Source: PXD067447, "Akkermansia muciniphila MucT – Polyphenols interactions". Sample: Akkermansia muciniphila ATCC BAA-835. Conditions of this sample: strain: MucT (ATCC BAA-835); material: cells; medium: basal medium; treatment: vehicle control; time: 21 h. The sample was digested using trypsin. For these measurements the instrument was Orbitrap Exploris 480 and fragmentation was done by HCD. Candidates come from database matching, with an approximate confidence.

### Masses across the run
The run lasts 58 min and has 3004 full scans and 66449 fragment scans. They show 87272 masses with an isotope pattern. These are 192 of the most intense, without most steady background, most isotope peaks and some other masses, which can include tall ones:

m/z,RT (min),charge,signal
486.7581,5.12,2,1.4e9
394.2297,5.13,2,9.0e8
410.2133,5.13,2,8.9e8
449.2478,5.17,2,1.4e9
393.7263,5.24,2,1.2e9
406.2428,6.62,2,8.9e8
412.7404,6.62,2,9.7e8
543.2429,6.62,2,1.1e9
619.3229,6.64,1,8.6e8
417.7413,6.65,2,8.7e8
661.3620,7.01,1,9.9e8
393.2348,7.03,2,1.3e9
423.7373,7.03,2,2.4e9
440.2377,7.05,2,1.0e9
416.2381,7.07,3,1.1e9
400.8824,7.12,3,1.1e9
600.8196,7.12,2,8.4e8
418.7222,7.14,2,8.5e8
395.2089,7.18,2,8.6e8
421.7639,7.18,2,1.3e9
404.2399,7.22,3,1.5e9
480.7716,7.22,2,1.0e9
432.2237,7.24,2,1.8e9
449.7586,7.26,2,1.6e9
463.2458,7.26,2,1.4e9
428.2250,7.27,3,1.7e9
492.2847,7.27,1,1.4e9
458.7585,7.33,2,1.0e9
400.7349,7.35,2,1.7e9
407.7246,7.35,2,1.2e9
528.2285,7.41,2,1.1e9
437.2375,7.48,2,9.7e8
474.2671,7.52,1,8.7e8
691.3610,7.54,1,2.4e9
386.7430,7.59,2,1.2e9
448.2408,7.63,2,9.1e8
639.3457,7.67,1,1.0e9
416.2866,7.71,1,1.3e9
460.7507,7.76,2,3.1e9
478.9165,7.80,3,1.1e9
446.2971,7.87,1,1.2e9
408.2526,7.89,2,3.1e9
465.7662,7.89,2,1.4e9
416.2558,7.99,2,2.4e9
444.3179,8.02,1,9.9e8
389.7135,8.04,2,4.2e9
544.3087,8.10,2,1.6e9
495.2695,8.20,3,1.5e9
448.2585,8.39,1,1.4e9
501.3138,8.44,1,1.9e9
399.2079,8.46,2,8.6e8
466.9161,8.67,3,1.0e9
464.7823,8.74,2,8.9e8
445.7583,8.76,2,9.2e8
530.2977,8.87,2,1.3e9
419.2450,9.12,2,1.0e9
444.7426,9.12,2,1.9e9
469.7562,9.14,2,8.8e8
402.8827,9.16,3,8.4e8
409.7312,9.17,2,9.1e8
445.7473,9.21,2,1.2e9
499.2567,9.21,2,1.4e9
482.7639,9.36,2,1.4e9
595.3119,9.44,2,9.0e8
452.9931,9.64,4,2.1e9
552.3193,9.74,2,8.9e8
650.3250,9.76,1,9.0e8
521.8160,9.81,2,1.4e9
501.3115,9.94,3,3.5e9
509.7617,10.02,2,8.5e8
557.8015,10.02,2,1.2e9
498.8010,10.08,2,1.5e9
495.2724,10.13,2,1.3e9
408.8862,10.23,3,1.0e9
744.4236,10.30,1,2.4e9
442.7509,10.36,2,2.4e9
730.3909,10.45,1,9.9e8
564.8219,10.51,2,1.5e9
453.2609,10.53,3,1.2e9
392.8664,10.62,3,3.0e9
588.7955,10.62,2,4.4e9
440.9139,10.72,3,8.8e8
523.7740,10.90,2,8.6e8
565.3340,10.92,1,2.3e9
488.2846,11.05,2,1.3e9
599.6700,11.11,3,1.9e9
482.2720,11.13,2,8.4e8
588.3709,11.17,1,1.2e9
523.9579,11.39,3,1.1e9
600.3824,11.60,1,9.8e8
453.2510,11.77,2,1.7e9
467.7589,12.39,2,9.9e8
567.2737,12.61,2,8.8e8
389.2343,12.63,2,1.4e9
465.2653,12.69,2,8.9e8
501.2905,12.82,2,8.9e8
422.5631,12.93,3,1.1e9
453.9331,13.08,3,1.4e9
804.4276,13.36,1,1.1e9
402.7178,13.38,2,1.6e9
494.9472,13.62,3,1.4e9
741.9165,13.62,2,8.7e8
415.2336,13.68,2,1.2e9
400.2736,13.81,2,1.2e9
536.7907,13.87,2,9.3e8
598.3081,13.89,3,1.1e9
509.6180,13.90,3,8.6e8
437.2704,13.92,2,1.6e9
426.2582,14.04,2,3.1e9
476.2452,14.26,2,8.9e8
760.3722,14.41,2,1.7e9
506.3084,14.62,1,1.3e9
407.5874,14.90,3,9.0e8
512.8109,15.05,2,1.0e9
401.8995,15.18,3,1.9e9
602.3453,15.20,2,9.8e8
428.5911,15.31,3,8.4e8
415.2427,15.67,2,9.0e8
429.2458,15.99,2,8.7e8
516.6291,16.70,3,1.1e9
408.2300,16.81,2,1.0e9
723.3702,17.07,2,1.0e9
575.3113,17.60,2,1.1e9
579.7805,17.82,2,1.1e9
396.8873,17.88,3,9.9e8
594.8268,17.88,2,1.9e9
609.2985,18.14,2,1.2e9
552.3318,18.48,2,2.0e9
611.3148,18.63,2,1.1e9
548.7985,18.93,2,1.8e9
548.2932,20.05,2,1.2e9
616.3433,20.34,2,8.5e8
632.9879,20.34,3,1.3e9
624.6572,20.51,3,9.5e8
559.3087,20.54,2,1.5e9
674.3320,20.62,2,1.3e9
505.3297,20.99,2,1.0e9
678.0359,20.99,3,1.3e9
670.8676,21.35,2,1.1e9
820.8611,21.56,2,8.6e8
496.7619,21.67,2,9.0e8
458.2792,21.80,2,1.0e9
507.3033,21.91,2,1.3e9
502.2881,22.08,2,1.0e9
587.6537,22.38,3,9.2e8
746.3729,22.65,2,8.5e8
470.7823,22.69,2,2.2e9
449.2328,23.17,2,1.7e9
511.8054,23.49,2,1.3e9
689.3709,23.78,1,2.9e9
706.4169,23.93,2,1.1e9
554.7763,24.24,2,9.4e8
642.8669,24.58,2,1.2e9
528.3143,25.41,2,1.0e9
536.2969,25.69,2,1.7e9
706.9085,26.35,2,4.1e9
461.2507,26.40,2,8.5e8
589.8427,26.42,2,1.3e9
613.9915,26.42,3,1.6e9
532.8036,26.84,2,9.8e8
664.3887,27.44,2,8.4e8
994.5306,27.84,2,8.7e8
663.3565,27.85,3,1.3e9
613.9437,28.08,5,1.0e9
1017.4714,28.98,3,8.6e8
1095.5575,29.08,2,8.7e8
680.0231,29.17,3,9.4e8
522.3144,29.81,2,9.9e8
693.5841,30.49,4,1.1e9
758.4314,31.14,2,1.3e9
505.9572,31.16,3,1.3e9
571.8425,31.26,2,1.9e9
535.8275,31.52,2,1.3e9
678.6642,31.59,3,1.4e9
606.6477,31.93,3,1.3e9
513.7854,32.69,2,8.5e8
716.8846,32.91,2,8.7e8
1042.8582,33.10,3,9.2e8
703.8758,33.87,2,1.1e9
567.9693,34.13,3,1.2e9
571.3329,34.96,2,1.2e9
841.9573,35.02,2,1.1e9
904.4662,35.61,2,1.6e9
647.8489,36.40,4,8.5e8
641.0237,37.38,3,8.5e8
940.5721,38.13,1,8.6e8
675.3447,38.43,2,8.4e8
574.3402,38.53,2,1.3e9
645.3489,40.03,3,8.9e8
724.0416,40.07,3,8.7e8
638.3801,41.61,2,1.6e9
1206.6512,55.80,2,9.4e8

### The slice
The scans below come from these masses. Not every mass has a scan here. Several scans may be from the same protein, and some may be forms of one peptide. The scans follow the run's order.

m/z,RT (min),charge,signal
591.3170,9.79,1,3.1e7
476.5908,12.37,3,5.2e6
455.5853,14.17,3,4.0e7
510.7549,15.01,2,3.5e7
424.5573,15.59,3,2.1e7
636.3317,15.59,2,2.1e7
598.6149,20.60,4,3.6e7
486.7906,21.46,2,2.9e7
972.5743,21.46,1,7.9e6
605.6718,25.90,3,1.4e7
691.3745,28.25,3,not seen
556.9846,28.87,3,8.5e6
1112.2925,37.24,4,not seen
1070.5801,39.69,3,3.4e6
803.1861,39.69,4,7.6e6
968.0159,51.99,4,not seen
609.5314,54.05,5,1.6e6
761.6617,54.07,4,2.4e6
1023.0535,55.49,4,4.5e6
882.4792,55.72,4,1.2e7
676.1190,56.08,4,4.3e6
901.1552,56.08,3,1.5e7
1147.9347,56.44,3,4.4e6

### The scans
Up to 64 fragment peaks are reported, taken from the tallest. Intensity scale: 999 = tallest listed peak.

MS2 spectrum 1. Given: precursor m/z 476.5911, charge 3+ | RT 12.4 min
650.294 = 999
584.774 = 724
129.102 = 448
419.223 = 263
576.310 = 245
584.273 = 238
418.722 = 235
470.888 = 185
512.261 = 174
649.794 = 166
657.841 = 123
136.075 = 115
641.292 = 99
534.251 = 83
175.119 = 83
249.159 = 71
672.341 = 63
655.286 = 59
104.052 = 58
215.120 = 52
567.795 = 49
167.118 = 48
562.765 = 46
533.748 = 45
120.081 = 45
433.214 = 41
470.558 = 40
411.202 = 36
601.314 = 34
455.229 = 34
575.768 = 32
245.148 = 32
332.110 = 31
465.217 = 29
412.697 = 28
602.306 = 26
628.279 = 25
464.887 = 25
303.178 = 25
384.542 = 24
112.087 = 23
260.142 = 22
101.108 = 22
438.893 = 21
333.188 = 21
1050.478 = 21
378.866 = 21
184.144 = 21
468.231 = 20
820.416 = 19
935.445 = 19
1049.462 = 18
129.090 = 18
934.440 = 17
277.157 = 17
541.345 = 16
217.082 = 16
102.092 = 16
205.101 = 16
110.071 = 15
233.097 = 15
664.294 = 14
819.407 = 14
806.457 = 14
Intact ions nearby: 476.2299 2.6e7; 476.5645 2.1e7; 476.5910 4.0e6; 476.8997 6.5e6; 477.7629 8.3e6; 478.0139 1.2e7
Proposed peptide: LYKGNVMYAGRR
Certainty: 90%
Protein: Argininosuccinate synthase (argG, B2UP27)
Peak identities: 101.108 [Imm-K]; 104.052 [Imm-M]; 112.087 [Imm-R-NH3]; 136.075 [Imm-Y]; 175.119 [y1]; 249.159 [a2]; 277.157 [b2]; 384.542 [y10 3+]; 438.893 [y11 3+]; 512.261 [y9 2+]; 567.795 [y10-NH3 2+]; 576.310 [b5]; 657.841 [y11 2+]

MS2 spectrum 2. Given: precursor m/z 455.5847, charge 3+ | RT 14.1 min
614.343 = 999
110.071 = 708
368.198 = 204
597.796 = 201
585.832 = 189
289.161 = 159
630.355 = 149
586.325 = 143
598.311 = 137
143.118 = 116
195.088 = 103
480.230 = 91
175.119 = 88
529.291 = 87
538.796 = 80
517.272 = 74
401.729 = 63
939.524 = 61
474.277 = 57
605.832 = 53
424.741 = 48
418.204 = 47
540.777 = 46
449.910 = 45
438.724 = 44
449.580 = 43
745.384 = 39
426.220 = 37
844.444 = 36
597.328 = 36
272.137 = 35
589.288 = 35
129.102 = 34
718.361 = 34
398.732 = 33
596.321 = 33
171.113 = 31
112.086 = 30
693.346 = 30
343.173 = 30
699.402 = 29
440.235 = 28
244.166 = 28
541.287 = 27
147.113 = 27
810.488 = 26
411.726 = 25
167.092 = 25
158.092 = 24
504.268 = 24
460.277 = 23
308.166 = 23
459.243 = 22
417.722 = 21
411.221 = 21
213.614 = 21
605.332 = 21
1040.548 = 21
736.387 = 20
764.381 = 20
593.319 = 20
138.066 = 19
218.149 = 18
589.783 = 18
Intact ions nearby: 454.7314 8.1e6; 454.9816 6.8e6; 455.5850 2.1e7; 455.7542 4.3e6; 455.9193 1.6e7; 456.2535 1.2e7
Proposed peptide: HGIGRVDIVENR
Certainty: 99%
Protein: Argininosuccinate synthase (argG, B2UP27)
Peak identities: 110.071 [Imm-H]; 112.086 [Imm-R-NH3]; 143.118 [int(GI-CO)]; 158.092 [y1-NH3]; 167.092 [a2]; 171.113 [int(GI)]; 175.119 [y1]; 195.088 [b2]; 272.137 [y2-NH3]; 289.161 [y2]; 368.198 [b7 2+]; 418.204 [y3]; 424.741 [b8 2+]; 449.580 [precursor-H2O 3+]; 449.910 [precursor-NH3 3+]; 474.277 [b9 2+]; 504.268 [b5-NH3]; 517.272 [y4]; 529.291 [y9 2+]; 538.796 [b10 2+]; 585.832 [y10 2+]; 605.332 [y11-H2O 2+]; 605.832 [y11-NH3 2+]; 614.343 [y11 2+]; 630.355 [y5]; 718.361 [b7-NH3]; 745.384 [y6]; 844.444 [y7]; 1040.548 [y9-NH3]
Another precursor seems to contribute: RADHIVDMGPGAGIHGGR, charge 4, m/z 454.73; its peaks: 343.173 [b3]; 426.220 [y4]; 480.230 [b4]; 593.319 [b5]

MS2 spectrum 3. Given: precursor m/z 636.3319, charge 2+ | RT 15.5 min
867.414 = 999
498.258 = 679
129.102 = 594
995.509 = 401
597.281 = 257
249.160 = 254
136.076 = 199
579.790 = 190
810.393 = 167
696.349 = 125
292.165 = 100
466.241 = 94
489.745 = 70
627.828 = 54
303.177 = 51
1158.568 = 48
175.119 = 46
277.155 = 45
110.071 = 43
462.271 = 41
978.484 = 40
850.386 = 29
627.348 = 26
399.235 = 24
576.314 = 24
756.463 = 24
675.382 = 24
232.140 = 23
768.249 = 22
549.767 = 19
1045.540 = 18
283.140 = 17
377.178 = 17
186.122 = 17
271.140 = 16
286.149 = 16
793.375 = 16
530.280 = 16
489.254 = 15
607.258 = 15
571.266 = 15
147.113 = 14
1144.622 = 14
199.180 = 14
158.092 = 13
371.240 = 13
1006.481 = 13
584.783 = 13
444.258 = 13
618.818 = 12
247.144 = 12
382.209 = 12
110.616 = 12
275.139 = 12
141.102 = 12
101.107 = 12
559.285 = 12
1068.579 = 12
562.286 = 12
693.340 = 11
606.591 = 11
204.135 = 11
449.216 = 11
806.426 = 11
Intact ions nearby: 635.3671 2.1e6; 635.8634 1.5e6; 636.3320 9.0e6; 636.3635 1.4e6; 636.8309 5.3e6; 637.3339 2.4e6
Against scan 1, the neutral mass is about 156.10 Da lighter. The peaks in common include scan 1's b2, b5 and y1. Moved by the same mass, divided by the ion's charge: scan 1's y11 2+ to 579.790 (y10 2+ here).
Proposed peptide: LYKGNVMYAGR
Certainty: 99%
Protein: Argininosuccinate synthase (argG, B2UP27)
Peak identities: 101.107 [Imm-K]; 136.076 [Imm-Y]; 158.092 [y1-NH3]; 175.119 [y1]; 186.122 [int(KG)]; 232.140 [y2]; 249.160 [a2]; 271.140 [int(GNV)]; 277.155 [b2]; 286.149 [y3-NH3]; 292.165 [int(YK)]; 303.177 [y3]; 399.235 [int(KGNV)]; 444.258 [b4-H2O]; 449.216 [y4-NH3]; 462.271 [b4]; 466.241 [y4]; 489.745 [y9-NH3 2+]; 498.258 [y9 2+]; 559.285 [b5-NH3]; 576.314 [b5]; 579.790 [y10 2+]; 597.281 [y5]; 675.382 [b6]; 696.349 [y6]; 806.426 [b7]; 810.393 [y7]; 850.386 [y8-NH3]; 867.414 [y8]; 978.484 [y9-NH3]; 995.509 [y9]; 1158.568 [y10]

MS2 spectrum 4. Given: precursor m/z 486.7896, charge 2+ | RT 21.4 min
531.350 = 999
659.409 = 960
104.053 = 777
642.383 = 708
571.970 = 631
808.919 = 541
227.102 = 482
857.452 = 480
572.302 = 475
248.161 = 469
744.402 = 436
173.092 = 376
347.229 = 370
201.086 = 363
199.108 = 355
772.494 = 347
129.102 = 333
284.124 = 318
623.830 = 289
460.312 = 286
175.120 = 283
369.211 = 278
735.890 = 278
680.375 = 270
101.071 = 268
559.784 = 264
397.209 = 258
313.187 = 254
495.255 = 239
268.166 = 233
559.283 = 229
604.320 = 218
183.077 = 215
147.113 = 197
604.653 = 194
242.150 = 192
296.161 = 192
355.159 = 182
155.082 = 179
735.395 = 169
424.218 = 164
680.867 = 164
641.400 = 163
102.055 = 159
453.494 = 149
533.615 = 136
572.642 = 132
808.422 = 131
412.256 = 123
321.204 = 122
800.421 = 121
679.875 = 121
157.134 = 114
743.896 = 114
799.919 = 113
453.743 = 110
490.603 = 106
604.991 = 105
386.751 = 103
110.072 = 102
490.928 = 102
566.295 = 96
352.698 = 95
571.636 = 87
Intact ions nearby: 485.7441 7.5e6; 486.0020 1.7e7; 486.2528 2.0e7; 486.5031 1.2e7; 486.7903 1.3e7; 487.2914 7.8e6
Proposed peptide: EAIQALVTK
Certainty: 99%
Protein: Argininosuccinate synthase (argG, B2UP27)
Peak identities: 101.071 [Imm-Q]; 102.055 [a1]; 129.102 [y1-H2O]; 147.113 [y1]; 173.092 [a2]; 183.077 [b2-H2O]; 201.086 [b2]; 248.161 [y2]; 296.161 [b3-H2O]; 313.187 [int(AIQ)]; 321.204 [y6-H2O 2+]; 347.229 [y3]; 386.751 [y7 2+]; 412.256 [int(QALV)]; 424.218 [b4-H2O]; 460.312 [y4]; 495.255 [b5-H2O]; 531.350 [y5]; 641.400 [y6-H2O]; 642.383 [y6-NH3]; 659.409 [y6]; 772.494 [y7]

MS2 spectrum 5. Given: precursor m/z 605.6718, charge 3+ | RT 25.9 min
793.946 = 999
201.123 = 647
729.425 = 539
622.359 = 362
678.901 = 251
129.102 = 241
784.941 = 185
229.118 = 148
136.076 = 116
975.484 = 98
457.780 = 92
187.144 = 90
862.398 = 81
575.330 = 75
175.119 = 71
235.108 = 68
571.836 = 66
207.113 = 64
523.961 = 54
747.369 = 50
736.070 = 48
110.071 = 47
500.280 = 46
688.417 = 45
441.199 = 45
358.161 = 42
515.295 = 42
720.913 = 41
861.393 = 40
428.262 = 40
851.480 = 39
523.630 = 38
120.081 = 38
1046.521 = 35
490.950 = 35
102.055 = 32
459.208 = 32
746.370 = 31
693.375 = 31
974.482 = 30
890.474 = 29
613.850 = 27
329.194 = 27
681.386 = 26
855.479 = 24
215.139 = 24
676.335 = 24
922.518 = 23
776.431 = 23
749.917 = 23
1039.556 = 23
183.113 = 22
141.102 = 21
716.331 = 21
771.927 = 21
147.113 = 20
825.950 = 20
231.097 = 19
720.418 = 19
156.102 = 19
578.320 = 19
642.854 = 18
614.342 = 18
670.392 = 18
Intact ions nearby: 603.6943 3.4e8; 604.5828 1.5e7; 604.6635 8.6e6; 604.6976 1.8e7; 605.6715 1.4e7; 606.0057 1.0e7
Proposed peptide: DIETITIDREVQKVR
Certainty: 99%
Protein: Argininosuccinate synthase (argG, B2UP27)
Peak identities: 102.055 [Imm-E]; 175.119 [y1]; 201.123 [a2]; 229.118 [b2]; 231.097 [int(ET)]; 358.161 [b3]; 441.199 [b4-H2O]; 457.780 [y7 2+]; 459.208 [b4]; 515.295 [y8 2+]; 571.836 [y9 2+]; 613.850 [y10-NH3 2+]; 622.359 [y10 2+]; 670.392 [y11-NH3 2+]; 678.901 [y11 2+]; 720.418 [y12-H2O 2+]; 720.913 [y12-NH3 2+]; 729.425 [y12 2+]; 784.941 [y13-H2O 2+]; 793.946 [y13 2+]
Another precursor seems to contribute: TLKNAIEHNRLAHAYLFVGPR, charge 4, m/z 605.84; its peaks: 215.139 [b2]; 329.194 [y3]; 428.262 [y4]; 575.330 [y5]; 688.417 [y6]; 851.480 [y7]; 922.518 [y8]

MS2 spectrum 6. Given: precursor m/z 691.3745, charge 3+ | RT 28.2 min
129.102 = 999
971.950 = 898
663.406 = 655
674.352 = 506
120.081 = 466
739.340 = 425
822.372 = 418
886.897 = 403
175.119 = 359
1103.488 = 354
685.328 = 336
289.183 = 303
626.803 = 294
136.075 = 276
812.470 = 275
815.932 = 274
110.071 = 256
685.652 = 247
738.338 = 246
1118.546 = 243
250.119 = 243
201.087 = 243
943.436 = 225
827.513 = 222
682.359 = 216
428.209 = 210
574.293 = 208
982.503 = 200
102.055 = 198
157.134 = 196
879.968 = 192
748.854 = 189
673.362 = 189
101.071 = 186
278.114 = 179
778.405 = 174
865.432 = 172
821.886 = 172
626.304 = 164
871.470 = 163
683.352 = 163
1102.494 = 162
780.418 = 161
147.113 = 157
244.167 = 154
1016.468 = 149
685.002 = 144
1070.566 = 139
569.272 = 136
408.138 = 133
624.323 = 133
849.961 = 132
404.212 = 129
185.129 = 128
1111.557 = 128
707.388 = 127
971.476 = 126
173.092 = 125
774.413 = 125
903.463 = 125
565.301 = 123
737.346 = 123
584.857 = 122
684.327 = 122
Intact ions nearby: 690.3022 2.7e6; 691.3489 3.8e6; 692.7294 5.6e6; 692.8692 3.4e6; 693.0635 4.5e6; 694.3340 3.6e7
Proposed peptide: EAIQALVTKSQETVNGEVR
Certainty: 99%
Protein: Argininosuccinate synthase (argG, B2UP27)
Peak identities: 101.071 [Imm-Q]; 102.055 [a1]; 173.092 [a2]; 175.119 [y1]; 201.087 [b2]; 574.293 [y5]; 673.362 [y6]; 674.352 [y12 2+]; 774.413 [y7]; 780.418 [y14 2+]; 815.932 [y15 2+]; 871.470 [y16-NH3 2+]; 879.968 [y16 2+]; 903.463 [y8]; 1118.546 [y10]

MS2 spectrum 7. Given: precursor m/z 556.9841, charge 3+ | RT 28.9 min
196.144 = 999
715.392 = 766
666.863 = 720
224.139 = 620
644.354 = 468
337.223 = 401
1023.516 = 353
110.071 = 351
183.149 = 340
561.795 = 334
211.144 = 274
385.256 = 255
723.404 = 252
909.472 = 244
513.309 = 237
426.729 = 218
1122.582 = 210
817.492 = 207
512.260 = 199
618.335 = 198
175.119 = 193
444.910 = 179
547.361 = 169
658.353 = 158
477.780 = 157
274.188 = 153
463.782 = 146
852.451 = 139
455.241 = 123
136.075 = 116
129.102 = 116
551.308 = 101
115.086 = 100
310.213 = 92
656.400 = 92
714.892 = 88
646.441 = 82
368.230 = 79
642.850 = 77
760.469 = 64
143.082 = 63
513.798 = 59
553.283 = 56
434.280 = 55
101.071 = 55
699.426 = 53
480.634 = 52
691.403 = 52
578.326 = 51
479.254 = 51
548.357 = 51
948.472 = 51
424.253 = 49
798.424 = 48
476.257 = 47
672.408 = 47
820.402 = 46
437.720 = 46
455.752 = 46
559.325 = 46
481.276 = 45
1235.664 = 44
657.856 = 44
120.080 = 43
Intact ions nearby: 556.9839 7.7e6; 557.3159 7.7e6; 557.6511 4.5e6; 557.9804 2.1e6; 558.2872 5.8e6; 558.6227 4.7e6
Proposed peptide: LKLYKGNVMYAGRR
Certainty: 30%
Protein: Argininosuccinate synthase (argG, B2UP27), if the peptide is right
Peak identities: 136.075 [Imm-Y]; 175.119 [y1]; 426.729 [y7 2+]; 512.260 [y9 2+]; 551.308 [precursor-NH3 3+]; 817.492 [b7]; 852.451 [y7]; 1023.516 [y9]

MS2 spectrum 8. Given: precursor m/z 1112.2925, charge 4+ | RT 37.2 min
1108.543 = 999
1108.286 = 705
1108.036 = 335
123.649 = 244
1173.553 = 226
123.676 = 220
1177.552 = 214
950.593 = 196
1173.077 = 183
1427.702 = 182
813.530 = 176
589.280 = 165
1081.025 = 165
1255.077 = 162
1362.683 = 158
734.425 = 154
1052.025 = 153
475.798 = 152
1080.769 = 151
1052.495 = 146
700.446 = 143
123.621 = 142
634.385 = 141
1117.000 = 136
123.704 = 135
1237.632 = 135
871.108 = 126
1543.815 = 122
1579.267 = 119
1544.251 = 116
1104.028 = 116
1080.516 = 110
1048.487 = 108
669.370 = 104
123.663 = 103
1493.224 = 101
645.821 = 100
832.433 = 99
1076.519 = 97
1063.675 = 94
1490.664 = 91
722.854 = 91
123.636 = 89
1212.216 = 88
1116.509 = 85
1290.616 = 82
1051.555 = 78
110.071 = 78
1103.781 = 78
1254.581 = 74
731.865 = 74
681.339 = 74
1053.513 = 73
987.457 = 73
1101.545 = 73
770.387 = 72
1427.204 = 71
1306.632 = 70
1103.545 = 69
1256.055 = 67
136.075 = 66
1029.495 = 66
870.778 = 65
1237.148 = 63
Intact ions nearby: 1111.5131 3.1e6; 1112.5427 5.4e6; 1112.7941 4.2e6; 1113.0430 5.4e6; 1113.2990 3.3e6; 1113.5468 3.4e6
Proposed peptide: RSPQSLYSEEIATMEGGHEELYNQNDAEGFIHLNGLRLK
Certainty: 99%
Protein: Argininosuccinate synthase (argG, B2UP27)
Peak identities: 110.071 [Imm-H]; 136.075 [Imm-Y]; 475.798 [y8 2+]; 589.280 [b10 2+]; 634.385 [y11 2+]; 645.821 [b11 2+]; 669.370 [b6]; 681.339 [b12 2+]; 700.446 [y6]; 722.854 [b13-H2O 2+]; 731.865 [b13 2+]; 734.425 [y13 2+]; 813.530 [y7]; 832.433 [b7]; 870.778 [y22 3+]; 871.108 [y22 3+ isotope]; 950.593 [y8]; 987.457 [b18 2+]; 1051.555 [y18 2+]; 1063.675 [y9]; 1108.036 [precursor-NH3 4+]; 1108.286 [precursor-NH3 4+ isotope]; 1108.543 [precursor-NH3 4+ 2nd isotope]; 1116.509 [b20 2+]; 1177.552 [b10]; 1237.148 [y21 2+]; 1254.581 [b22 2+]; 1255.077 [b22 2+ isotope]; 1362.683 [y24 2+]; 1427.204 [y25 2+]; 1427.702 [y25 2+ isotope]

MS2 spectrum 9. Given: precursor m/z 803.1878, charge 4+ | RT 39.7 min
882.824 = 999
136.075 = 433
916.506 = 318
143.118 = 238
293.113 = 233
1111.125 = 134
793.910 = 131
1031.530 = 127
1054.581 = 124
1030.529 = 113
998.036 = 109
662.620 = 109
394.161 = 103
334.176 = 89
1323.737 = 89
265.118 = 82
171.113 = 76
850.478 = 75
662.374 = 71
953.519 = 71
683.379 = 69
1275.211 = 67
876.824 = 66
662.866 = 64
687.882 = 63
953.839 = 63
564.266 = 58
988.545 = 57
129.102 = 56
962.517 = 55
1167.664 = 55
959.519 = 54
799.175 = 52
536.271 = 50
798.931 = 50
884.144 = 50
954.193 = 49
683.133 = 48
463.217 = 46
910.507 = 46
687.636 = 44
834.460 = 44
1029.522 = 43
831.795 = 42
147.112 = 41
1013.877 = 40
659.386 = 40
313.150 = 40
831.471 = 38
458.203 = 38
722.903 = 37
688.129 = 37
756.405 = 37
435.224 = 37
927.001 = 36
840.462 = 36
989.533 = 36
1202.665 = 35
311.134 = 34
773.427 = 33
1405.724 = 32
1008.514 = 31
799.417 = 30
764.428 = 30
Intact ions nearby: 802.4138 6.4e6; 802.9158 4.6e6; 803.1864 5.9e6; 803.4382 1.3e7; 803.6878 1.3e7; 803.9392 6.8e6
Proposed peptide: GIYETPGGTILLAAHRDIETITIDREVQK
Certainty: 99%
Protein: Argininosuccinate synthase (argG, B2UP27)
Peak identities: 129.102 [y1-H2O]; 136.075 [Imm-Y]; 143.118 [a2]; 147.112 [y1]; 171.113 [b2]; 265.118 [int(YE-CO)]; 293.113 [int(YE)]; 313.150 [int(TPGG)]; 334.176 [b3]; 394.161 [int(YET)]; 435.224 [a4]; 463.217 [b4]; 536.271 [a5]; 564.266 [b5]; 659.386 [y5]; 722.903 [y12 2+]; 756.405 [y6-H2O]; 798.931 [precursor-NH3 4+]; 831.471 [y22 3+]; 850.478 [y23 3+]; 882.824 [y24 3+]; 916.506 [y25 3+]; 927.001 [y15 2+]; 953.519 [y16-H2O 2+]; 959.519 [y26 3+]; 962.517 [y16 2+]; 988.545 [y8]; 989.533 [y17-NH3 2+]; 998.036 [y17 2+]; 1013.877 [y27 3+]; 1054.581 [y18 2+]; 1111.125 [y19 2+]; 1167.664 [y20 2+]; 1202.665 [y10]; 1275.211 [y23 2+]; 1323.737 [y24 2+]

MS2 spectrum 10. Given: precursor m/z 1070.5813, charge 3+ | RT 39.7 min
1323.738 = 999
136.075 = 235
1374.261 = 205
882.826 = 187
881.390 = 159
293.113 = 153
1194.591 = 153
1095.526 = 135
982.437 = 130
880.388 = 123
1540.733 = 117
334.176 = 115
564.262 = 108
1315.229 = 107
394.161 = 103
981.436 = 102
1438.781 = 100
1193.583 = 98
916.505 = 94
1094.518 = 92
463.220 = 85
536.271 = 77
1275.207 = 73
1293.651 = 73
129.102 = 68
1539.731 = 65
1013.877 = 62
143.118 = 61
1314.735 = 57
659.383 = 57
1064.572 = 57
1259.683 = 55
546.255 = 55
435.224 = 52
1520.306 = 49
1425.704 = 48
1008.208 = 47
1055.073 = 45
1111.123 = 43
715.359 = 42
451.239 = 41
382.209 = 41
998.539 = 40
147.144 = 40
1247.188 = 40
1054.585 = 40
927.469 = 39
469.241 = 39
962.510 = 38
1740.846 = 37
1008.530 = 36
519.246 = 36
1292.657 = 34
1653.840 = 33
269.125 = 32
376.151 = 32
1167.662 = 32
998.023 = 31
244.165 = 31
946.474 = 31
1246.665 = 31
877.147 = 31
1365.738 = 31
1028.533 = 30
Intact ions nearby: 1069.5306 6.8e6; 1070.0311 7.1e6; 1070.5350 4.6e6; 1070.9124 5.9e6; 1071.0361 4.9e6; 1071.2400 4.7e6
Same neutral mass as scan 9, at another charge and at about the same time. The peaks in common include that scan's y16 2+, y17 2+, y18 2+, y19 2+, y20 2+, y23 2+, y24 2+ and y27 3+.
Proposed peptide: GIYETPGGTILLAAHRDIETITIDREVQK
Certainty: 90%
Protein: Argininosuccinate synthase (argG, B2UP27)
Peak identities: 129.102 [y1-H2O]; 136.075 [Imm-Y]; 143.118 [a2]; 293.113 [int(YE)]; 334.176 [b3]; 376.151 [int(YET-H2O)]; 394.161 [int(YET)]; 435.224 [a4]; 463.220 [b4]; 536.271 [a5]; 546.255 [b5-H2O]; 564.262 [b5]; 659.383 [y5]; 962.510 [y16 2+]; 998.023 [y17 2+]; 1013.877 [y27 3+]; 1054.585 [y18 2+]; 1064.572 [precursor-H2O 3+]; 1111.123 [y19 2+]; 1167.662 [y20 2+]; 1275.207 [y23 2+]; 1314.735 [y24-H2O 2+]; 1315.229 [y24-NH3 2+]; 1323.738 [y24 2+]; 1365.738 [y25-NH3 2+]; 1374.261 [y25 2+]; 1438.781 [y26 2+]; 1520.306 [y27 2+]

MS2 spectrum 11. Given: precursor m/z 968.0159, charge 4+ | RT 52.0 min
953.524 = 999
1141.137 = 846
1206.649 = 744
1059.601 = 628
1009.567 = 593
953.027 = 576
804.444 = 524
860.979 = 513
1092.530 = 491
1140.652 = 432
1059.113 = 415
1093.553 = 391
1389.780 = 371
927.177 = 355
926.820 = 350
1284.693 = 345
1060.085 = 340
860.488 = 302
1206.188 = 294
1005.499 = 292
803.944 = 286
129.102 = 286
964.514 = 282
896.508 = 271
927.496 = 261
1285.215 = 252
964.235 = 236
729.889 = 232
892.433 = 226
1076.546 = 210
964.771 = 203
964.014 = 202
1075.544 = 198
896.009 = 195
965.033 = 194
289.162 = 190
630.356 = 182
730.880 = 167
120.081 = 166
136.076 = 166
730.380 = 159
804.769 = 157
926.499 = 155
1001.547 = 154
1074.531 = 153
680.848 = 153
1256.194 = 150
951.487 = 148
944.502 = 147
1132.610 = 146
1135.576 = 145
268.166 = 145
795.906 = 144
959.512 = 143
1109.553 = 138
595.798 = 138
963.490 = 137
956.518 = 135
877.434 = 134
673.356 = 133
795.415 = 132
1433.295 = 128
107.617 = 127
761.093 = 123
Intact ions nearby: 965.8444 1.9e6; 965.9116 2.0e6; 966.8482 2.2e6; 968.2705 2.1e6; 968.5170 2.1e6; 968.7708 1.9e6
Proposed peptide: GERDGYTLLSPLGVMYVLNALGGKHGIGRVDIVENR
Certainty: 90%
Protein: Argininosuccinate synthase (argG, B2UP27)
Peak identities: 136.076 [Imm-Y]; 268.166 [int(PLG)]; 289.162 [y2]; 630.356 [y5]; 729.889 [b14 2+]; 795.415 [b15 2+]; 803.944 [y15 2+]; 804.444 [y22 3+]; 860.488 [y16 2+]; 892.433 [b8]; 896.009 [y17 2+]; 896.508 [y17 2+ isotope]; 926.499 [y26 3+]; 944.502 [y18-NH3 2+]; 953.027 [y18 2+]; 953.524 [y18 2+ isotope]; 1005.499 [b9]; 1009.567 [y19 2+]; 1059.113 [y20 2+]; 1074.531 [b10-H2O]; 1075.544 [b20 2+]; 1092.530 [b10]; 1140.652 [y21 2+]

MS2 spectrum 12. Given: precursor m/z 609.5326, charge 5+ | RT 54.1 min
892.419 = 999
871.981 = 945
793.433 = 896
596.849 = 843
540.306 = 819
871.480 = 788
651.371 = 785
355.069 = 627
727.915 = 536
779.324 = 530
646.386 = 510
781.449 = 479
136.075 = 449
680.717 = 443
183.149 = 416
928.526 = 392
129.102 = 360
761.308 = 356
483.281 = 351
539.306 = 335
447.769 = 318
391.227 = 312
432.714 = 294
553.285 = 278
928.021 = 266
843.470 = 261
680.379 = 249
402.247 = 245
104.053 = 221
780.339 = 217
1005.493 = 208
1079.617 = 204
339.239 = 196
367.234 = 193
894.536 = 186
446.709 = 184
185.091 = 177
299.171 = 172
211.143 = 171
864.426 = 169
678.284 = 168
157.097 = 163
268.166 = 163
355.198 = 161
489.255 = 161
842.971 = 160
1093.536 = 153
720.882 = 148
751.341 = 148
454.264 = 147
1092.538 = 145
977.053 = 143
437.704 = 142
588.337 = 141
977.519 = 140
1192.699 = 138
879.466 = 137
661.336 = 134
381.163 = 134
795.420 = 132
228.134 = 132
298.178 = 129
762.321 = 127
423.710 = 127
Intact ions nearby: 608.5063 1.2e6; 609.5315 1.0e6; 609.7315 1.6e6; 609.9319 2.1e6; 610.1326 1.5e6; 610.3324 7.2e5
Compared with scan 11, this peptide measures about 825.41 Da lighter. Shared peaks include that scan's b8, b9 and b10. Moved by the same mass, divided by the ion's charge: that scan's y19 2+ to 596.849 (y12 2+ here), y26 3+ to 651.371 (y19 3+ here).
Proposed peptide: GERDGYTLLSPLGVMYVLNALGGKHGIGR
Certainty: 90%
Protein: Argininosuccinate synthase (argG, B2UP27)
Peak identities: 104.053 [Imm-M]; 129.102 [int(GV-CO)]; 136.075 [Imm-Y]; 157.097 [int(GV)]; 183.149 [int(PL-CO)]; 185.091 [int(SP)]; 211.143 [int(PL)]; 228.134 [int(LN)]; 268.166 [int(PLG)]; 298.178 [int(LSP)]; 299.171 [int(LNA)]; 355.198 [int(SPLG)]; 367.234 [int(PLGV)]; 381.163 [b7-H2O 2+]; 391.227 [y8 2+]; 402.247 [y4]; 437.704 [b8-H2O 2+]; 446.709 [b8 2+]; 447.769 [y9 2+]; 483.281 [y10 2+]; 539.306 [y5]; 540.306 [y11 2+]; 588.337 [y12-NH3 2+]; 596.849 [y12 2+]; 646.386 [y13 2+]; 651.371 [y19 3+]; 661.336 [int(PLGVMY)]; 678.284 [b6]; 680.379 [y20 3+]; 680.717 [y20 3+ isotope]; 720.882 [b14-H2O 2+]; 727.915 [y14 2+]; 751.341 [a7]; 761.308 [b7-H2O]; 779.324 [b7]; 781.449 [y8]; 793.433 [y15 2+]; 842.971 [y16 2+]; 843.470 [y16 2+ isotope]; 864.426 [a8]; 871.480 [y17 2+]; 871.981 [y17 2+ isotope]; 892.419 [b8]; 894.536 [y9]; 928.021 [y18 2+]; 928.526 [y18 2+ isotope]; 1005.493 [b9]; 1079.617 [y11]; 1092.538 [b10]; 1093.536 [b10 isotope]; 1192.699 [y12]

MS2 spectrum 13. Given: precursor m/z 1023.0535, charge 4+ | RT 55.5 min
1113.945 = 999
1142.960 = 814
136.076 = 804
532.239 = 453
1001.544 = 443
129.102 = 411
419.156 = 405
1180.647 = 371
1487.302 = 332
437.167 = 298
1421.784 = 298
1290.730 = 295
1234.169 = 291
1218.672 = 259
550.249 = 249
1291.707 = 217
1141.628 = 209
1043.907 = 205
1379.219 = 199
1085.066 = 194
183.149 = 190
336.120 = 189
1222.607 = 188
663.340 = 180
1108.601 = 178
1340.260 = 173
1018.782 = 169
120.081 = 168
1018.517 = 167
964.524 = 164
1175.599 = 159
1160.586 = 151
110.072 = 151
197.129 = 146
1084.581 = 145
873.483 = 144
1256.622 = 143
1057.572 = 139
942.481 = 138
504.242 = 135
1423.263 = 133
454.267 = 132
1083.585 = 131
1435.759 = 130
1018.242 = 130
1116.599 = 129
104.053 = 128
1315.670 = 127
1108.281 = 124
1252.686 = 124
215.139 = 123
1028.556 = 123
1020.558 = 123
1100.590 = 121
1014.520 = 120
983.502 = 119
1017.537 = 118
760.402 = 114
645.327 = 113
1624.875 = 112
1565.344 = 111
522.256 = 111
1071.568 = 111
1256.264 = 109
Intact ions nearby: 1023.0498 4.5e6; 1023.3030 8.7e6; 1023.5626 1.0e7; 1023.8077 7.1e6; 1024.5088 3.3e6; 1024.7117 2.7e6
Proposed peptide: DGYTLLSPLGVMYVLNALGGKHGIGRVDIVENRFVGMK
Certainty: 90%
Protein: Argininosuccinate synthase (argG, B2UP27)
Peak identities: 104.053 [Imm-M]; 110.072 [Imm-H]; 120.081 [Imm-F]; 129.102 [y1-H2O]; 136.076 [Imm-Y]; 197.129 [int(TL-H2O)]; 215.139 [int(TL)]; 336.120 [b3]; 419.156 [b4-H2O]; 437.167 [b4]; 522.256 [a5]; 532.239 [b5-H2O]; 550.249 [b5]; 645.327 [b6-H2O]; 663.340 [b6]; 942.481 [b9-H2O]; 1017.537 [b10]; 1018.782 [precursor-NH3 4+]; 1043.907 [y29 3+]; 1113.945 [y31 3+]; 1116.599 [b11]; 1141.628 [y21 2+]; 1142.960 [y32 3+]; 1180.647 [y33 3+]; 1234.169 [y23 2+]; 1290.730 [y24 2+]; 1340.260 [y25 2+]; 1421.784 [y26 2+]; 1487.302 [y27 2+]; 1565.344 [y29 2+]

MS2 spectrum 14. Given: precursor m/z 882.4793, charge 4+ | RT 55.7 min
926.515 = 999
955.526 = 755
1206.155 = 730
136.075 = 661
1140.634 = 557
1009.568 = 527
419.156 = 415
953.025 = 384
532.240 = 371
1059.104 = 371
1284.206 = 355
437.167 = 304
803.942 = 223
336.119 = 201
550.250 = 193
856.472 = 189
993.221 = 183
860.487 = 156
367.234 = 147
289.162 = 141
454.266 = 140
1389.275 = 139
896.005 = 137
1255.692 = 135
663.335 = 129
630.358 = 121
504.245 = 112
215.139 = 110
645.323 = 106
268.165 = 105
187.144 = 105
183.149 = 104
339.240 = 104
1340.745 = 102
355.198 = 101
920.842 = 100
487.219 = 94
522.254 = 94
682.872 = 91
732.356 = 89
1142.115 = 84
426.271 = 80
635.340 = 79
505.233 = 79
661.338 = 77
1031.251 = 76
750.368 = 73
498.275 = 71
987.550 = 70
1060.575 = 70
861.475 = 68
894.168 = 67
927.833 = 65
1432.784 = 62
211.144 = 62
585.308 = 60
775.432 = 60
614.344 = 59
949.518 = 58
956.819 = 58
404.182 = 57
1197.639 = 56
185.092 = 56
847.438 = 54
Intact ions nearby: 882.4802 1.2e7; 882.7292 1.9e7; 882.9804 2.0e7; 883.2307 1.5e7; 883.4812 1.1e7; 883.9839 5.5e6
Against scan 11, the neutral mass is about 342.15 Da lighter. Recurring here: scan 11's y15 2+, y16 2+, y17 2+, y18 2+, y19 2+, y20 2+, y21 2+ and y26 3+. Shifted by that mass: that scan's b10 to 750.368 (b7 here).
Proposed peptide: DGYTLLSPLGVMYVLNALGGKHGIGRVDIVENR
Certainty: 99%
Protein: Argininosuccinate synthase (argG, B2UP27)
Peak identities: 136.075 [Imm-Y]; 183.149 [int(PL-CO)]; 185.092 [int(SP)]; 187.144 [int(TL-CO)]; 211.144 [int(PL)]; 215.139 [int(TL)]; 268.165 [int(PLG)]; 289.162 [y2]; 336.119 [b3]; 355.198 [int(SPLG)]; 367.234 [int(PLGV)]; 419.156 [b4-H2O]; 437.167 [b4]; 498.275 [int(PLGVM)]; 522.254 [a5]; 532.240 [b5-H2O]; 550.250 [b5]; 614.344 [y11 2+]; 630.358 [y5]; 635.340 [a6]; 645.323 [b6-H2O]; 661.338 [int(PLGVMY)]; 663.335 [b6]; 682.872 [y12 2+]; 732.356 [b7-H2O]; 750.368 [b7]; 775.432 [y14 2+]; 803.942 [y15 2+]; 856.472 [y24 3+]; 860.487 [y16 2+]; 894.168 [y25 3+]; 896.005 [y17 2+]; 926.515 [y26 3+]; 953.025 [y18 2+]; 955.526 [y27 3+]; 993.221 [y28 3+]; 1009.568 [y19 2+]; 1059.104 [y20 2+]; 1140.634 [y21 2+]; 1197.639 [y22-NH3 2+]; 1206.155 [y22 2+]; 1255.692 [y23 2+]; 1284.206 [y24 2+]; 1340.745 [y25 2+]; 1389.275 [y26 2+]; 1432.784 [y27 2+]

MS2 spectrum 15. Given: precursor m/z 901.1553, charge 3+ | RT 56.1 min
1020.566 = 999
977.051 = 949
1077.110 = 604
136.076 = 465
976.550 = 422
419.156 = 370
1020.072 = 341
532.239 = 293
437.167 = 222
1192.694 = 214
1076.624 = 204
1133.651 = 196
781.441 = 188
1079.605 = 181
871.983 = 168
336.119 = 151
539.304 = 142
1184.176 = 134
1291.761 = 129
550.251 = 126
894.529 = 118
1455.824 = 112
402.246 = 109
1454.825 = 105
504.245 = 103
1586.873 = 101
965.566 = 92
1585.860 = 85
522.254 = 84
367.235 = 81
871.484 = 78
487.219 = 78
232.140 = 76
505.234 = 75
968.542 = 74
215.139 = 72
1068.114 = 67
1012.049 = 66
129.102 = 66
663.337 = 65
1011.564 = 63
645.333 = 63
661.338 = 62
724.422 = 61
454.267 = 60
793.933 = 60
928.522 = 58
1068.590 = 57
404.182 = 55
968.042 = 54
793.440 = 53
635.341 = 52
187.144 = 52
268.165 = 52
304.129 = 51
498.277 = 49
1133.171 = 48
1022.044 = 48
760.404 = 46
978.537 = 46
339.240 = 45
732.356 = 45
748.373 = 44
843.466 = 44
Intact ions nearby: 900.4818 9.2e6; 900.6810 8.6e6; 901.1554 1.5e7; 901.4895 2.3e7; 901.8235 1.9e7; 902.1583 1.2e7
Compared with scan 12, the neutral mass is about 342.18 Da lighter. Recurring here: scan 12's y4, y5, y8, y9, y11, y12, y15 2+ and y17 2+.
Proposed peptide: DGYTLLSPLGVMYVLNALGGKHGIGR
Certainty: 99%
Protein: Argininosuccinate synthase (argG, B2UP27)
Peak identities: 136.076 [Imm-Y]; 187.144 [int(TL-CO)]; 215.139 [int(TL)]; 232.140 [y2]; 268.165 [int(PLG)]; 336.119 [b3]; 367.235 [int(PLGV)]; 402.246 [y4]; 419.156 [b4-H2O]; 437.167 [b4]; 498.277 [int(PLGVM)]; 522.254 [a5]; 532.239 [b5-H2O]; 539.304 [y5]; 550.251 [b5]; 635.341 [a6]; 645.333 [b6-H2O]; 661.338 [int(PLGVMY)]; 663.337 [b6]; 724.422 [y7]; 732.356 [b7-H2O]; 781.441 [y8]; 793.440 [y15 2+]; 871.484 [y17 2+]; 894.529 [y9]; 965.566 [y10]; 968.042 [y19-NH3 2+]; 968.542 [y19-NH3 2+ isotope]; 976.550 [y19 2+]; 977.051 [y19 2+ isotope]; 1011.564 [y20-NH3 2+]; 1020.072 [y20 2+]; 1079.605 [y11]; 1192.694 [y12]; 1291.761 [y13]; 1454.825 [y14]; 1455.824 [y14 isotope]; 1585.860 [y15]; 1586.873 [y15 isotope]

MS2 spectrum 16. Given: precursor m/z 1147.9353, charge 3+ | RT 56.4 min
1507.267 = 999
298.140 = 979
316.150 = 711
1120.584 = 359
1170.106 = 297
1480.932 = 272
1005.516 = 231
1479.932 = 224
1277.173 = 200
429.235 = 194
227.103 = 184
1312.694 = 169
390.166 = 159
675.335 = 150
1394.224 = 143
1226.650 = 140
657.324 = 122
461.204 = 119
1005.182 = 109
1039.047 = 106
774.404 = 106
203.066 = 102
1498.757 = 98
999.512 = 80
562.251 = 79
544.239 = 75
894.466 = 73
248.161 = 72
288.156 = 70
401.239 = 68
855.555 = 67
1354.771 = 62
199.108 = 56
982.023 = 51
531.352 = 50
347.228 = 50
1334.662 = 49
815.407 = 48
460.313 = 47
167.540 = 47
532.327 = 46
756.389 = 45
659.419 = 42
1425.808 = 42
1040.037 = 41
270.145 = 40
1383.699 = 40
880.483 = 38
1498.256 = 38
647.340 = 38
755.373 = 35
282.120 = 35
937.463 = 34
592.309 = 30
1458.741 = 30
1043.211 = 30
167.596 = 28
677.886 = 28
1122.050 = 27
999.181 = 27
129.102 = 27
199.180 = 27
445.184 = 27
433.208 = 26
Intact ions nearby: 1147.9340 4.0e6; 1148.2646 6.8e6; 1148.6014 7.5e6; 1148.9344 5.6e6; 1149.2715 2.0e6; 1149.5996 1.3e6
Relative to scan 4, this peptide measures about 2469.22 Da heavier. Shared peaks include scan 4's y2, y3, y4, y5 and y6.
Proposed peptide: DSLIPEYATLVYNGFWFAPEREAIQALVTK
Certainty: 99%
Protein: Argininosuccinate synthase (argG, B2UP27)
Peak identities: 129.102 [y1-H2O]; 199.108 [int(PE-CO)]; 203.066 [b2]; 227.103 [int(PE)]; 248.161 [y2]; 288.156 [a3]; 298.140 [b3-H2O]; 316.150 [b3]; 347.228 [y3]; 390.166 [int(PEY)]; 401.239 [a4]; 429.235 [b4]; 460.313 [y4]; 461.204 [int(PEYA)]; 531.352 [y5]; 562.251 [int(PEYAT)]; 659.419 [y6]; 675.335 [int(PEYATL)]; 677.886 [y12 2+]; 982.023 [y17 2+]; 1039.047 [y18 2+]; 1120.584 [y19 2+]; 1170.106 [y20 2+]; 1226.650 [y21 2+]; 1277.173 [y22 2+]; 1312.694 [y23 2+]; 1354.771 [y12]; 1394.224 [y24 2+]; 1425.808 [y13]; 1458.741 [y25 2+]; 1498.256 [y26-H2O 2+]; 1498.757 [y26-NH3 2+]; 1507.267 [y26 2+]

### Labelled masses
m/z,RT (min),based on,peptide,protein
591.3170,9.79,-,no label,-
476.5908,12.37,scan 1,LYKGNVMYAGRR,argG
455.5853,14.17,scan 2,HGIGRVDIVENR,argG
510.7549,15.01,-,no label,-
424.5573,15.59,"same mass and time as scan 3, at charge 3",LYKGNVMYAGR,argG
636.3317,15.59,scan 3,LYKGNVMYAGR,argG
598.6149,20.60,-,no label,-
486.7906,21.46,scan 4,EAIQALVTK,argG
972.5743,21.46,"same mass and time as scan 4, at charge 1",EAIQALVTK,argG
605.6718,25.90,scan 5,DIETITIDREVQKVR,argG
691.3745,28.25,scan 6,EAIQALVTKSQETVNGEVR,argG
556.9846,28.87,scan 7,LKLYKGNVMYAGRR (only a guess),"argG, if the peptide is right"
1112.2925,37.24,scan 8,RSPQSLYSEEIATMEGGHEELYNQNDAEGFIHLNGLRLK,argG
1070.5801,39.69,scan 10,GIYETPGGTILLAAHRDIETITIDREVQK,argG
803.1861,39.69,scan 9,GIYETPGGTILLAAHRDIETITIDREVQK,argG
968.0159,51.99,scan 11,GERDGYTLLSPLGVMYVLNALGGKHGIGRVDIVENR,argG
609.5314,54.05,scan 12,GERDGYTLLSPLGVMYVLNALGGKHGIGR,argG
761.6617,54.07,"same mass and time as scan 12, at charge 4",GERDGYTLLSPLGVMYVLNALGGKHGIGR,argG
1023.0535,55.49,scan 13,DGYTLLSPLGVMYVLNALGGKHGIGRVDIVENRFVGMK,argG
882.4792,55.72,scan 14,DGYTLLSPLGVMYVLNALGGKHGIGRVDIVENR,argG
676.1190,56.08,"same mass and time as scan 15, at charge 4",DGYTLLSPLGVMYVLNALGGKHGIGR,argG
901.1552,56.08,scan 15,DGYTLLSPLGVMYVLNALGGKHGIGR,argG
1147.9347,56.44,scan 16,DSLIPEYATLVYNGFWFAPEREAIQALVTK,argG

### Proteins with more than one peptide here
- Scans 1, 2, 3, 4, 5, 6, 8, 9, 10, 11, 12, 13, 14, 15 and 16: 14 peptides of Argininosuccinate synthase (argG, B2UP27). These scans cover residues 254-294, 297-367 and 370-419 of its 430 residues. Scan 7 may belong here too.